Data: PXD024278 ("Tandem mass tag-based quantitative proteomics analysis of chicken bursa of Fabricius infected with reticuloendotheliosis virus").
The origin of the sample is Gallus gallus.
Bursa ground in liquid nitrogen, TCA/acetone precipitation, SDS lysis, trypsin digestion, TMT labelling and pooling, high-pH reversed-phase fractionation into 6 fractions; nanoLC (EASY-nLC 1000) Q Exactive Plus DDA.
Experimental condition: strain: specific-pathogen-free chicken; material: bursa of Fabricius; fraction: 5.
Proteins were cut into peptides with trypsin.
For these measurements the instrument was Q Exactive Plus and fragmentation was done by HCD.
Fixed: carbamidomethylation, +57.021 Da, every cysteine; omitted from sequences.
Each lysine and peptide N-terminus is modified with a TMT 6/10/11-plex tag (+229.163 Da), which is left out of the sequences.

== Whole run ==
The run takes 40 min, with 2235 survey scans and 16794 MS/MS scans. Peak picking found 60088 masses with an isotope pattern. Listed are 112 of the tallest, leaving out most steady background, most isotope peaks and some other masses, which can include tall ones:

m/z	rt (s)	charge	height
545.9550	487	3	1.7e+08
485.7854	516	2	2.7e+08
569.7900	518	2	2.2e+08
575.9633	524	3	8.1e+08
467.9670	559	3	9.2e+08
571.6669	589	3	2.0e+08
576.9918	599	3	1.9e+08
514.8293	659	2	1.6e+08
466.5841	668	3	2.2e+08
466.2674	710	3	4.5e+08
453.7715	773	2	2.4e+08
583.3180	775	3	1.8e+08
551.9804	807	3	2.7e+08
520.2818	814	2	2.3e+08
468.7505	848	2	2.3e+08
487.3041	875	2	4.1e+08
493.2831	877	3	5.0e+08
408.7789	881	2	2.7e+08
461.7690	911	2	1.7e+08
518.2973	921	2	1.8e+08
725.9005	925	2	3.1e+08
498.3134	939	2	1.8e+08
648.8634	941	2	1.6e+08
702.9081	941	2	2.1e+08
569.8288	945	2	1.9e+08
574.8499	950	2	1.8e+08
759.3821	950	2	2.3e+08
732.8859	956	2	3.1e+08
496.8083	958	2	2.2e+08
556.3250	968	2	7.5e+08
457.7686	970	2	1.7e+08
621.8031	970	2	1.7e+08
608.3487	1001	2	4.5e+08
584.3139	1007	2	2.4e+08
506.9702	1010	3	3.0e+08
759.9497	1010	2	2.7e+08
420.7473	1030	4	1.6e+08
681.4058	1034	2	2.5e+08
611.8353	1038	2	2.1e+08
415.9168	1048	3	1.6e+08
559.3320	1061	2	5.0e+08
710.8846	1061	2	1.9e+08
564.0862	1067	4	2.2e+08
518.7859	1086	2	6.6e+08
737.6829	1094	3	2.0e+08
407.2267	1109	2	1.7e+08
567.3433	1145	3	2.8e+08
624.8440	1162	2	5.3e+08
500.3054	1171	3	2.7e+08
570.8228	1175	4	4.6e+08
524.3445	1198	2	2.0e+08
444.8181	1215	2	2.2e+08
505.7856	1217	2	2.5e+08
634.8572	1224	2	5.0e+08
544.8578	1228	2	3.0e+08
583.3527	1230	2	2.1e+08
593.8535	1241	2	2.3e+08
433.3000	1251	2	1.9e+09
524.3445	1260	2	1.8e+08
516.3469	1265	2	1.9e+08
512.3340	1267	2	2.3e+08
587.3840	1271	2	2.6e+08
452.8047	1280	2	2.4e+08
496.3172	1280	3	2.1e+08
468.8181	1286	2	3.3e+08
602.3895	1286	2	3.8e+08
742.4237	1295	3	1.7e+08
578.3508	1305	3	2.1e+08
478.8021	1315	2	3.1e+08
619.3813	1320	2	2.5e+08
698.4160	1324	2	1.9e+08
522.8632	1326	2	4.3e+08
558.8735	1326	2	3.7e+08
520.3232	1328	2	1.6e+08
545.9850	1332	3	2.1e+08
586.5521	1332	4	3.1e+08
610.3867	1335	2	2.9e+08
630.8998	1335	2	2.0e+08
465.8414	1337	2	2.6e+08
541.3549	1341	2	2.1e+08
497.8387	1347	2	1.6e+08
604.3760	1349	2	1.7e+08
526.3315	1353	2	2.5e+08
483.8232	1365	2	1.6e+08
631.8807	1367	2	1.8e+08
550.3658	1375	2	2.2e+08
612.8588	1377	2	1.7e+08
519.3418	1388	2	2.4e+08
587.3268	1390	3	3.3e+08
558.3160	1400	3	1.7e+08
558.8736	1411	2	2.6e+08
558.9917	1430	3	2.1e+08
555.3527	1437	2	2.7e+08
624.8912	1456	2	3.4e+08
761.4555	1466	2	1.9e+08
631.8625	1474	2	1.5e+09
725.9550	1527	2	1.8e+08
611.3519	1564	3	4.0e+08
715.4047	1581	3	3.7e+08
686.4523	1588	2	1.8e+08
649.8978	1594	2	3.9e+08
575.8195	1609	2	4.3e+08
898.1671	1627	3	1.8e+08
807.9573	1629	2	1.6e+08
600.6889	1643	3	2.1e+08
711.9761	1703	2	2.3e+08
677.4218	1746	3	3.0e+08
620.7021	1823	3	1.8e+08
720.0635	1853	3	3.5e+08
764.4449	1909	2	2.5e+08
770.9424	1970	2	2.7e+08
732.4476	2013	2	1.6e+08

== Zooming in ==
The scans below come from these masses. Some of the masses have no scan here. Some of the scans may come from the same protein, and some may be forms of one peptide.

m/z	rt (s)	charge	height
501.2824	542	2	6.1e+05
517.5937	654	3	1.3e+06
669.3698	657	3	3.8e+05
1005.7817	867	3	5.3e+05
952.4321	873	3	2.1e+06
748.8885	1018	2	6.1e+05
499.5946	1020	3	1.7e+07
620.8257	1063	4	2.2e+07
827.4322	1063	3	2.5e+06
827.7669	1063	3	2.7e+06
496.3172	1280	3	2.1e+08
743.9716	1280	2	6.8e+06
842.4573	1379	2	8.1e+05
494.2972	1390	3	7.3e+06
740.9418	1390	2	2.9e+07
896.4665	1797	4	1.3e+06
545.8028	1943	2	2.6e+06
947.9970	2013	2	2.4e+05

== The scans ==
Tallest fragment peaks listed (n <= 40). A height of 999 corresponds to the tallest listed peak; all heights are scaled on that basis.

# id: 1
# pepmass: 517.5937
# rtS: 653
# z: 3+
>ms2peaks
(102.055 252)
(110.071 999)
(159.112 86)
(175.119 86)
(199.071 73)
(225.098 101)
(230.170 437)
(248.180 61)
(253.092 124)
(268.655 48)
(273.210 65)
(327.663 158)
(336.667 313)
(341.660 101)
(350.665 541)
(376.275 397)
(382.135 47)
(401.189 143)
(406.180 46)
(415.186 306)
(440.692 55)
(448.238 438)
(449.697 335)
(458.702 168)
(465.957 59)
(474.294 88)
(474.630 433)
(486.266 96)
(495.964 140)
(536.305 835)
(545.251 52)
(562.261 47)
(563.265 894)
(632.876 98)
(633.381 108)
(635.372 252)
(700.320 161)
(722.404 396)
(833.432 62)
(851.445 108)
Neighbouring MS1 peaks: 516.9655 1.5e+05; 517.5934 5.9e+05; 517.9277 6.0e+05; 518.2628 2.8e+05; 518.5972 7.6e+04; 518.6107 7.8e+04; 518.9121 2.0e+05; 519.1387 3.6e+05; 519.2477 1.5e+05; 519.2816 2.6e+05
Fragment ions:
immonium H 110.07
b2+ 563.27
y2+ 536.31
b3++ 350.67
b1+ 448.24
cleaved tag 230.17
y1+ 376.28
y4+ 722.40
b5-H2O++ 449.70
b4++ 415.19
y3+ 635.37
immonium E 102.06
b5++ 458.70
b3+ 700.32
internal-DH 253.09
y5+ 851.45
internal-DH-CO 225.10
b3-H2O++ 341.66
y5-H2O+ 833.43
b2-H2O+ 545.25
y2++ 268.66
internal-DHE 382.14
b4-H2O++ 406.18
Proposed peptides:
- W[Dioxidation]DHESVCK	0.90
From: LUC7 like 3 pre-mRNA splicing factor (LUC7L3, A0A1D5P7P5)

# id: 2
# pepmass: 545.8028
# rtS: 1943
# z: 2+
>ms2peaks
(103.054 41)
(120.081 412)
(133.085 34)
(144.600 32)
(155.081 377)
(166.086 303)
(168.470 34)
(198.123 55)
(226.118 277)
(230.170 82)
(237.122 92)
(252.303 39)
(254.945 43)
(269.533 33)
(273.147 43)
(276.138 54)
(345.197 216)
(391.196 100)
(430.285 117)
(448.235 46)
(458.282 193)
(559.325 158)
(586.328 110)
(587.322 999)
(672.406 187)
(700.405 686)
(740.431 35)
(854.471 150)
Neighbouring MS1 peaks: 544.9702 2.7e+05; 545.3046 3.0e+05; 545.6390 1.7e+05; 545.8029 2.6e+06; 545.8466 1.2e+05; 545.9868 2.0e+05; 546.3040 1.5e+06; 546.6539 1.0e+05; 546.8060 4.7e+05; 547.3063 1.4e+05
Fragment ions:
b3+ 587.32
b4+ 700.41
immonium F 120.08
internal-PG 155.08
y1+ 166.09
internal-PGA 226.12
b1+ 345.20
b2+ 458.28
a4+ 672.41
a3+ 559.33
b6+ 854.47
a2+ 430.29
y4+ 391.20
y2+ 237.12
cleaved tag 230.17
Proposed peptides:
- DIELPGAF	0.99
From: C11orf54 homolog (C11orf54, A0A8V0Y7M7)

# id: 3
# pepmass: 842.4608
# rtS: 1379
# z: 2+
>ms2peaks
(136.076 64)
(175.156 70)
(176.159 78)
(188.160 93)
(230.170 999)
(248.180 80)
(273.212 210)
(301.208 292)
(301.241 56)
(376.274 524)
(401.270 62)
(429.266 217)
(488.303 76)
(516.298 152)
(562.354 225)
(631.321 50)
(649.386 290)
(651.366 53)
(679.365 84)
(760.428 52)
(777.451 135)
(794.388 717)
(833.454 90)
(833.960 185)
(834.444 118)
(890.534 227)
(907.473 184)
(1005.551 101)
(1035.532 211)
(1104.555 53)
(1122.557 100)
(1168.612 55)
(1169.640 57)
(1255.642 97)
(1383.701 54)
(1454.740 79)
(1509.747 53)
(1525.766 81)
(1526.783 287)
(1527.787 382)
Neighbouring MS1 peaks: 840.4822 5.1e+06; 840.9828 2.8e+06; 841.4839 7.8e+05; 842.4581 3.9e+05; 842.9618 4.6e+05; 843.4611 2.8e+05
Fragment ions:
cleaved tag 230.17
b5+ 794.39
y1+ 376.27
b1+ 301.21
y3+ 649.39
y5+ 890.53
y2+ 562.35
b2+ 429.27
b7+ 1035.53
a1+ 273.21
precursor-NH3++ 833.96
b6+ 907.47
b3+ 516.30
y4+ 777.45
y6+ 1005.55
b8+ 1122.56
y8+ 1255.64
precursor-H2O++ 833.45
b4+ 679.37
a3+ 488.30
immonium Y 136.08
a2+ 401.27
y7+ 1168.61
y9+ 1383.70
a4+ 651.37
b8-H2O+ 1104.56
y4-NH3+ 760.43
Proposed peptides:
- AQSYDIQSWK	0.99
From: PH-interacting protein (PHIP, F1NXP9)

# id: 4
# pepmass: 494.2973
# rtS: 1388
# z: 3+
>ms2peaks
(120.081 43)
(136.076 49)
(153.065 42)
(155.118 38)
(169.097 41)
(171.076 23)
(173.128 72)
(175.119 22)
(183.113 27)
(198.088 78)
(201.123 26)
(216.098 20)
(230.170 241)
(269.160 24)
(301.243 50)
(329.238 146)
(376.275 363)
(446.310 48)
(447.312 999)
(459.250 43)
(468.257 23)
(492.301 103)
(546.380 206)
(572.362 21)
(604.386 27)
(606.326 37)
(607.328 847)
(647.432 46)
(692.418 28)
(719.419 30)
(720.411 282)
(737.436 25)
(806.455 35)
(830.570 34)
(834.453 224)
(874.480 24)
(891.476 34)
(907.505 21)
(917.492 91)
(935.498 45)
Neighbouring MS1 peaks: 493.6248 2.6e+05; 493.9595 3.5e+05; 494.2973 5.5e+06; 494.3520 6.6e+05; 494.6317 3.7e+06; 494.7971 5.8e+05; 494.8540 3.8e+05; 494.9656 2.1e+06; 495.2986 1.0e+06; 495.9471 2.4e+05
Fragment ions:
y2+ 447.31
b3+ 607.33
y1+ 376.28
b4+ 720.41
cleaved tag 230.17
b5+ 834.45
y3+ 546.38
b1+ 329.24
b2+ 492.30
b6-H2O+ 917.49
internal-NT-H2O 198.09
internal-TV-CO 173.13
a1+ 301.24
immonium Y 136.08
y4+ 647.43
b6+ 935.50
a5+ 806.46
a4+ 692.42
internal-TV-H2O 183.11
internal-TV 201.12
a6+ 907.51
internal-NT 216.10
Proposed peptides:
- VYDLNTVAK	0.99
From: C11orf54 homolog (C11orf54, A0A8V0Y7M7)

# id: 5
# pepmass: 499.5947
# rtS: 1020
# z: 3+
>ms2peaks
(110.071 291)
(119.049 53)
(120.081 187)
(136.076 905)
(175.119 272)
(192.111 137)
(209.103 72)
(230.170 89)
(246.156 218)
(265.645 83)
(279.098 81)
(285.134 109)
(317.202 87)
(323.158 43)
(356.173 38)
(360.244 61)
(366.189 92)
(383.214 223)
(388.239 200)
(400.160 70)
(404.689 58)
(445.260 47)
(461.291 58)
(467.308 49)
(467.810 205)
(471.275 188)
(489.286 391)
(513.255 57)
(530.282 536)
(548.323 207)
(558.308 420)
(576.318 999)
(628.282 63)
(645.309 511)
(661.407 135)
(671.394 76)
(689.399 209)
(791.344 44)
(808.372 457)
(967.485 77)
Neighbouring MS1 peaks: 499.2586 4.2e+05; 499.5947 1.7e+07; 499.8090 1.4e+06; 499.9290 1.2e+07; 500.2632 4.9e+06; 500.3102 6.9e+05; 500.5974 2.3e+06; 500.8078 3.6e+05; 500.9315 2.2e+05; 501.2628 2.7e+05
Fragment ions:
b4+ 576.32
immonium Y 136.08
y4+ 530.28
y5+ 645.31
y6+ 808.37
b4-H2O+ 558.31
b3+ 489.29
immonium H 110.07
y1+ 175.12
y3+ 383.21
y2+ 246.16
b5+ 689.40
a4+ 548.32
b2+ 388.24
b3-H2O+ 471.28
immonium F 120.08
y3++ 192.11
a5+ 661.41
internal-FH 285.13
y3-NH3+ 366.19
cleaved tag 230.17
b1+ 317.20
y4++ 265.65
internal-YD 279.10
b7+ 967.49
b5-H2O+ 671.39
internal-HA 209.10
internal-DFH 400.16
y5-NH3+ 628.28
a2+ 360.24
a3+ 461.29
y6++ 404.69
y4-NH3+ 513.26
y6-NH3+ 791.34
y5++ 323.16
internal-FHA 356.17
Proposed peptides:
- SATSIYDFHAR	0.99
From: Glutathione peroxidase (GPX4, A0A8V1AGW9)

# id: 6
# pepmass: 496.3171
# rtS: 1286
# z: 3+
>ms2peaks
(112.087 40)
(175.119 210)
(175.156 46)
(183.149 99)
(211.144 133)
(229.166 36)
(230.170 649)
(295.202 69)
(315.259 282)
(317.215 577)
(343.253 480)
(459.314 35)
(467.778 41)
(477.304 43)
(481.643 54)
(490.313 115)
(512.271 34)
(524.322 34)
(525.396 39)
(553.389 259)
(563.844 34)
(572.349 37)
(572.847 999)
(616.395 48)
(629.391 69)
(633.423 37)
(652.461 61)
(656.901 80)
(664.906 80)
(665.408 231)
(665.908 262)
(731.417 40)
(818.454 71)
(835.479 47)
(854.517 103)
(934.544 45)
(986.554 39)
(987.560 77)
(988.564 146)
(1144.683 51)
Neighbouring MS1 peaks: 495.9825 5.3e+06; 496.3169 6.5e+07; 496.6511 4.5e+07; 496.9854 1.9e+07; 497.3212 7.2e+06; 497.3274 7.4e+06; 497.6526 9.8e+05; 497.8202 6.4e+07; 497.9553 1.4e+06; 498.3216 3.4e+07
Fragment ions:
y8++ 572.85
cleaved tag 230.17
y3++ 317.22
b1+ 343.25
a1+ 315.26
b3+ 553.39
y1+ 175.12
internal-PL 211.14
precursor-H2O+++ 490.31
b6+ 854.52
internal-PL-CO 183.15
y5-NH3+ 818.45
b4+ 652.46
y8+ 1144.68
y3-NH3+ 616.40
y5+ 835.48
y6+ 934.54
y6++ 467.78
y4-NH3+ 731.42
immonium R-NH3 112.09
a3+ 525.40
y3+ 633.42
internal-TK 459.31
y7++ 524.32
internal-PLVSD 512.27
y8-H2O++ 563.84
Proposed peptides:
- IPLVSDTKR	0.99
From: Peroxiredoxin-1 (PRDX1, P0CB50)

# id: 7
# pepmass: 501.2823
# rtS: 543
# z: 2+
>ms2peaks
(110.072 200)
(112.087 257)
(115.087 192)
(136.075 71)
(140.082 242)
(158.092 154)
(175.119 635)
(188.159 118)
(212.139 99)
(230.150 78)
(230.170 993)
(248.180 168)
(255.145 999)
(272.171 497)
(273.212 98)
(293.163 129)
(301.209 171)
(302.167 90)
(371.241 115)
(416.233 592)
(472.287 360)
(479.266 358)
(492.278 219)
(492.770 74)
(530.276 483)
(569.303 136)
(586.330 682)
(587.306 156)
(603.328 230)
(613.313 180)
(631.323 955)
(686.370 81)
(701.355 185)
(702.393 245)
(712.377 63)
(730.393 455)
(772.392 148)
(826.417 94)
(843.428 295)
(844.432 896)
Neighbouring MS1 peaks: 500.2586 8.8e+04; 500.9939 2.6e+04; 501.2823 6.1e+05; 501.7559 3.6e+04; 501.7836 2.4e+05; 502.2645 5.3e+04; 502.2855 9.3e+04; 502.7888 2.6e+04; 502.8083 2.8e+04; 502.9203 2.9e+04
Fragment ions:
y2-NH3+ 255.15
cleaved tag 230.17
b4+ 631.32
y5+ 586.33
y1+ 175.12
b2+ 416.23
y2+ 272.17
b3+ 530.28
b5+ 730.39
y4+ 472.29
immonium R-NH3 112.09
a5+ 702.39
a4+ 603.33
precursor-H2O++ 492.28
y6+ 701.36
b4-H2O+ 613.31
b1+ 301.21
y1-NH3+ 158.09
y5-NH3+ 569.30
y3+ 371.24
a1+ 273.21
precursor-NH3++ 492.77
b5-H2O+ 712.38
Proposed peptides:
- AN[Deamidated]NTVPR	0.98
From: CD63 antigen (CD63, A0A8V0ZSG5)

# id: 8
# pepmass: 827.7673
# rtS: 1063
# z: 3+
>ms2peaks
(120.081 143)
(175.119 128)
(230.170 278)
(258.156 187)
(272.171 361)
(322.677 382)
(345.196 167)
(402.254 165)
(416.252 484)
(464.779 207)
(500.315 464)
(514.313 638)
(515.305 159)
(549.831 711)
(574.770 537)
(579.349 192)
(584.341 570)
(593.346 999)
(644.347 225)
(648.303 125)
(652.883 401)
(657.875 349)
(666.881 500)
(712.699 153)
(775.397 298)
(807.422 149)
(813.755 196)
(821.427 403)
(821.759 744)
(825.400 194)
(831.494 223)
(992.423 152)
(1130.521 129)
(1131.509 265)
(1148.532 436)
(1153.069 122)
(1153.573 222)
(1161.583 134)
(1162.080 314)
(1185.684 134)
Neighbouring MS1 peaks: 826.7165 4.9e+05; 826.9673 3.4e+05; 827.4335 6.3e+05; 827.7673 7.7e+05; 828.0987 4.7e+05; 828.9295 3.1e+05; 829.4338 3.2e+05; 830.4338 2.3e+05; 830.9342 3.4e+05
Fragment ions:
b7++ 593.35
precursor-NH3+++ 821.76
b6++ 549.83
b5++ 514.31
b7-H2O++ 584.34
y9++ 574.77
b8++ 666.88
b3++ 416.25
y9+ 1148.53
precursor-H2O+++ 821.43
y5++ 322.68
y2+ 272.17
b8-H2O++ 657.88
cleaved tag 230.17
y9-NH3+ 1131.51
y5+ 644.35
b3+ 831.49
b4++ 464.78
y14++ 825.40
y4++ 258.16
b1+ 345.20
y4+ 515.31
y16+++ 712.70
immonium F 120.08
b7+ 1185.68
y9-H2O+ 1130.52
y1+ 175.12
y10++ 648.30
Proposed peptides:
- DKEPVASFPYEDESRPR selected as M+1	0.99
From: Splicing factor 45 (RBM17, A0A8V0XUL9)

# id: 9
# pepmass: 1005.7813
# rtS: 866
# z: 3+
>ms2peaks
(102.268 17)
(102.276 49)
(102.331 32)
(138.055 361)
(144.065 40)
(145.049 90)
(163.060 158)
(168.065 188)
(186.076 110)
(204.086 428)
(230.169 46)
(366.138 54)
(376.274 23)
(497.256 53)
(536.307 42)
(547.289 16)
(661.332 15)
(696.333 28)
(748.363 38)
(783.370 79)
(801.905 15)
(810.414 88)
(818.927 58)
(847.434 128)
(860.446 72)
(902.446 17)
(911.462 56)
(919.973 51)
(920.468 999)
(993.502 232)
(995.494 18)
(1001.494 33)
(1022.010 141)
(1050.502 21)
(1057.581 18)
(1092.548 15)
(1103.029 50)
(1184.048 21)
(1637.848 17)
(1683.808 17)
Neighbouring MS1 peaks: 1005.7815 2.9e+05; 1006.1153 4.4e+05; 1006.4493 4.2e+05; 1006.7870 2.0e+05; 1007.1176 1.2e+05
Fragment ions:
Y1++ 920.47
oxonium HexNAc 204.09
oxonium HexNAc fragment 138.06
y6+ 993.50
oxonium HexNAc-2H2O 168.07
Y2++ 1022.01
oxonium HexNAc-H2O 186.08
y4+ 783.37
Y0++ 818.93
oxonium HexHexNAc 366.14
y6++ 497.26
Y3++ 1103.03
cleaved tag 230.17
y2+ 536.31
oxonium HexNAc fragment 144.07
y3+ 696.33
y1+ 376.27
Y4++ 1184.05
Proposed peptides:
- NNSVPLSCCK with an N-glycan of about 1378 Da, composition not settled	0.90
From: Tetraspanin (TSPAN3, E1C6E5)

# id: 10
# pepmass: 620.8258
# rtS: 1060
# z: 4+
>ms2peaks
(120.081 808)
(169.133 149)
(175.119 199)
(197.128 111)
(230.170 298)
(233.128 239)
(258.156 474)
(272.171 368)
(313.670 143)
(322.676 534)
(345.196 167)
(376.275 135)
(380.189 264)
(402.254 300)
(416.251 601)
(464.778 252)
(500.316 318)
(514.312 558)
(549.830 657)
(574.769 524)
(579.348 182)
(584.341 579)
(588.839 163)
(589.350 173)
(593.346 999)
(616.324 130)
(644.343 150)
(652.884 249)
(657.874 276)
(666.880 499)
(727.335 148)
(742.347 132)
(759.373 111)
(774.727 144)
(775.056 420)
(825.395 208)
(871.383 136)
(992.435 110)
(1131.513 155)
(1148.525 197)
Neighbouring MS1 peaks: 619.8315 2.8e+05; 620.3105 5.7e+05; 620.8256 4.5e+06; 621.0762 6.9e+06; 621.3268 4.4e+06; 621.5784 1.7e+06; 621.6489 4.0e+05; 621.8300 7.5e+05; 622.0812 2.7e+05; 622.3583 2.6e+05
Fragment ions:
b7++ 593.35
immonium F 120.08
b6++ 549.83
b3++ 416.25
b7-H2O++ 584.34
b5++ 514.31
y5++ 322.68
y9++ 574.77
b8++ 666.88
y4++ 258.16
y2+ 272.17
cleaved tag 230.17
b8-H2O++ 657.87
y6++ 380.19
b4++ 464.78
y14++ 825.40
y1+ 175.12
y9+ 1148.53
b1+ 345.20
y9-NH3+ 1131.51
y5+ 644.34
internal-PV-CO 169.13
y12++ 727.34
y5-H2O++ 313.67
y7-NH3+ 871.38
y6-NH3+ 742.35
precursor-H2O++++ 616.32
y6+ 759.37
internal-PV 197.13
Proposed peptides:
- DKEPVASFPYEDESRPR	0.99
From: Splicing factor 45 (RBM17, A0A8V0XUL9)

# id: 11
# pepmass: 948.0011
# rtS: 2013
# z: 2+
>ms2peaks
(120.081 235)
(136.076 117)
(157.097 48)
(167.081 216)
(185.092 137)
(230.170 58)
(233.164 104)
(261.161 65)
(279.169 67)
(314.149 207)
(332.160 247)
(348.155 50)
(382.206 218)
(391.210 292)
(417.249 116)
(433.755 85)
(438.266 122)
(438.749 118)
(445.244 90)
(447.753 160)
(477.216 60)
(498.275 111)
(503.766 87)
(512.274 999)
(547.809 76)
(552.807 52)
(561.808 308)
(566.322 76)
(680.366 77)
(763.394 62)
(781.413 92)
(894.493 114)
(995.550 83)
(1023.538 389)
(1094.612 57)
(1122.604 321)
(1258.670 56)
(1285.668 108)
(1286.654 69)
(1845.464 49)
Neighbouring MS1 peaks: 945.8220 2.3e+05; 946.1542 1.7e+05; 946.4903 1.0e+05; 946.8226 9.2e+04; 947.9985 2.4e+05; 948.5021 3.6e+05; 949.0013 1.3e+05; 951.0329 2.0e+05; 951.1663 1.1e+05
Fragment ions:
b7++ 512.27
b7+ 1023.54
b8+ 1122.60
b8++ 561.81
internal-PSF 332.16
immonium F 120.08
internal-PS-H2O 167.08
internal-PSF-H2O 314.15
internal-PS 185.09
b2+ 438.27
immonium Y 136.08
b6+ 894.49
b9+ 1285.67
b5+ 781.41
internal-PSFL 445.24
b7-NH3++ 503.77
a7+ 995.55
b4+ 680.37
b3+ 566.32
y2+ 279.17
y2-H2O+ 261.16
b5-H2O+ 763.39
cleaved tag 230.17
a8+ 1094.61
b8-H2O++ 552.81
internal-YPS 348.16
internal-PS-CO 157.10
Proposed peptides:
- AHQNTLEVYPSFLF	0.99
From: Glutathione S-transferase 3, mitochondrial (MGST3, A0A8V0Y9R9)

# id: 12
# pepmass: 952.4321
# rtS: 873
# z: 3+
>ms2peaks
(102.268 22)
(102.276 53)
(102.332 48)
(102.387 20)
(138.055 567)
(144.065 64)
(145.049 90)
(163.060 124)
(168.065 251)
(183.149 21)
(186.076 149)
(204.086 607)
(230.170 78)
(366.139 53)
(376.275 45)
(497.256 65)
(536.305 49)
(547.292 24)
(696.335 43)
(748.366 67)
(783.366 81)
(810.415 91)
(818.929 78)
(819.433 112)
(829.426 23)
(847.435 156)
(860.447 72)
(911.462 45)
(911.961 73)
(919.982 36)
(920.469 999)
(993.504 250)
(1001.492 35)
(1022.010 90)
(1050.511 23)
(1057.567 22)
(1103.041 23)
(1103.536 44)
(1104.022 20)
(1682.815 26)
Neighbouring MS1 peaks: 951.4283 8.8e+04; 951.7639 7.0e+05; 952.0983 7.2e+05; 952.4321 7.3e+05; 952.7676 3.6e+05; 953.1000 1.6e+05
Fragment ions:
Y1++ 920.47
oxonium HexNAc 204.09
oxonium HexNAc fragment 138.06
oxonium HexNAc-2H2O 168.07
y6+ 993.50
oxonium HexNAc-H2O 186.08
Y0++ 13C 819.43
Y2++ 1022.01
y4+ 783.37
cleaved tag 230.17
Y0++ 818.93
y6++ 497.26
oxonium HexNAc fragment 144.07
oxonium HexHexNAc 366.14
y2+ 536.31
y1+ 376.28
Y3++ 13C 1103.54
y3+ 696.34
Y3++ 1103.04
Proposed peptides:
- NNSVPLSCCK plus an N-glycan near 1216 Da; its composition is open, taking the precursor as the M+2 isotope peak	0.90
From: Tetraspanin (TSPAN3, E1C6E5)

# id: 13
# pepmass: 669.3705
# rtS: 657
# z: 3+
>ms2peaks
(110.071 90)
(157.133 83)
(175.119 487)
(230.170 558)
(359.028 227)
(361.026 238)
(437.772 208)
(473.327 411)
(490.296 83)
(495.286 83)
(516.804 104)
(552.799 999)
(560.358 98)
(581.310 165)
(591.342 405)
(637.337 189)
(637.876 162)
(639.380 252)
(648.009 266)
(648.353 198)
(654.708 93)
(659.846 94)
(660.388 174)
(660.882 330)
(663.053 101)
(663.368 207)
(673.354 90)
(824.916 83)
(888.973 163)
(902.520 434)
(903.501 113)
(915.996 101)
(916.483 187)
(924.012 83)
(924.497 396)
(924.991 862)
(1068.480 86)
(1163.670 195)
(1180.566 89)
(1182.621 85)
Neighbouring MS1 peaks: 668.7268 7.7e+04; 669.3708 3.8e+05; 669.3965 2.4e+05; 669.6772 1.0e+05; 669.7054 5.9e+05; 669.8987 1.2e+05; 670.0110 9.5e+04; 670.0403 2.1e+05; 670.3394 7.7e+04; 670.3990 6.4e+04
Fragment ions:
b6++ 552.80
cleaved tag 230.17
y7+ 902.52
y2+ 473.33
precursor-H2O+++ 663.37
b7++ 581.31
y3+ 560.36
b9++ 673.35
b5++ 495.29
Proposed peptides:
- GSEEKDGPSTSPK	0.75
From: PH-interacting protein (PHIP, F1NXP9), if the peptide is right

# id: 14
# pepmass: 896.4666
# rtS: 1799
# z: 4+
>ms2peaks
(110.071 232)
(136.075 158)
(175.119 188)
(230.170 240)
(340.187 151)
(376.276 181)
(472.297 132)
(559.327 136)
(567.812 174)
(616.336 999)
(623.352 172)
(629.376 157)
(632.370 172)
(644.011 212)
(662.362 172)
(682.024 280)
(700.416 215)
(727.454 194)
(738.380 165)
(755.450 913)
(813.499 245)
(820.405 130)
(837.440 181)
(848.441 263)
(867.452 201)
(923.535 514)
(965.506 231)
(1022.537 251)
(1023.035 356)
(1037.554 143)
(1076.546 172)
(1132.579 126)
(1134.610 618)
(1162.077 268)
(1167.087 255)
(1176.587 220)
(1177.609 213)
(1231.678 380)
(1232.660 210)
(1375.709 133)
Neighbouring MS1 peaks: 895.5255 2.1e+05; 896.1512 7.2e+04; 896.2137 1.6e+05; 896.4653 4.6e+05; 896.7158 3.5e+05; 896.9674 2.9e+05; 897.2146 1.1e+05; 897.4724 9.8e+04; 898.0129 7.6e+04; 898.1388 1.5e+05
Fragment ions:
y11++ 616.34
y10+ 1134.61
y11+ 1231.68
b18++ 13C 1023.04
b18+++ 682.02
b21-H2O++ 1167.09
b18++ 1022.54
b7+ 813.50
cleaved tag 230.17
immonium H 110.07
b17++ 965.51
b6+ 700.42
b17+++ 644.01
b15++ 867.45
y1+ 175.12
y7+ 837.44
y10++ 567.81
y5+ 623.35
b11++ 662.36
y6+ 738.38
immonium Y 136.08
b5+ 629.38
y9+ 1037.55
y13+ 1375.71
y7-NH3+ 820.41
b20++ 1132.58
Proposed peptides:
- GSALAALHCGRPPESPVNYGSPPSIVDTLFSR selected as M+1	0.98
From: PH-interacting protein (PHIP, F1NXP9)

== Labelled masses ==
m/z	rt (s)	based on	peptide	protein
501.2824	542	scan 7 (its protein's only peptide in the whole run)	AN[Deamidated]NTVPR	CD63 (rests on one peptide)
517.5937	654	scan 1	W[Dioxidation]DHESVCK	LUC7L3
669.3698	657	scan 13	GSEEKDGPSTSPK (uncertain)	PHIP, if the peptide is right
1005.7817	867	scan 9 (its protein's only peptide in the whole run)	NNSVPLSCCK with an N-glycan of about 1378 Da, composition not settled	TSPAN3 (rests on one peptide)
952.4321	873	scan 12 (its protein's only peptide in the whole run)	NNSVPLSCCK with an N-glycan of about 1216 Da, composition not settled, taking the precursor as the M+2 isotope peak	TSPAN3 (rests on one peptide)
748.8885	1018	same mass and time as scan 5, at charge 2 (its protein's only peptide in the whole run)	SATSIYDFHAR	GPX4 (rests on one peptide)
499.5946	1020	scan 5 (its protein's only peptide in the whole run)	SATSIYDFHAR	GPX4 (rests on one peptide)
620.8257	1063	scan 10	DKEPVASFPYEDESRPR	RBM17
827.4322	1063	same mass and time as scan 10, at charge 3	DKEPVASFPYEDESRPR	RBM17
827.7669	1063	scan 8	DKEPVASFPYEDESRPR selected as M+1	RBM17
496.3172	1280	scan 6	IPLVSDTKR	PRDX1
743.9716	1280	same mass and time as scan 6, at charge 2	IPLVSDTKR	PRDX1
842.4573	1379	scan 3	AQSYDIQSWK	PHIP
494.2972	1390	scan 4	VYDLNTVAK	C11orf54
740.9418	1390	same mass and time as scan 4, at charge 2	VYDLNTVAK	C11orf54
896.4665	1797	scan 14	GSALAALHCGRPPESPVNYGSPPSIVDTLFSR selected as M+1	PHIP
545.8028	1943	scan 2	DIELPGAF	C11orf54
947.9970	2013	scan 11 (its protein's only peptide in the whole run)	AHQNTLEVYPSFLF	MGST3 (rests on one peptide)

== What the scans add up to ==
- Scans 2 and 4: 2 peptides of C11orf54 homolog (C11orf54, A0A8V0Y7M7). These scans cover residues 78-94 of its 333 residues.
- Scans 3 and 14: 2 peptides of PH-interacting protein (PHIP, F1NXP9). These scans cover residues 124-155 and 1318-1327 of its 1823 residues. Scan 13 may belong here too.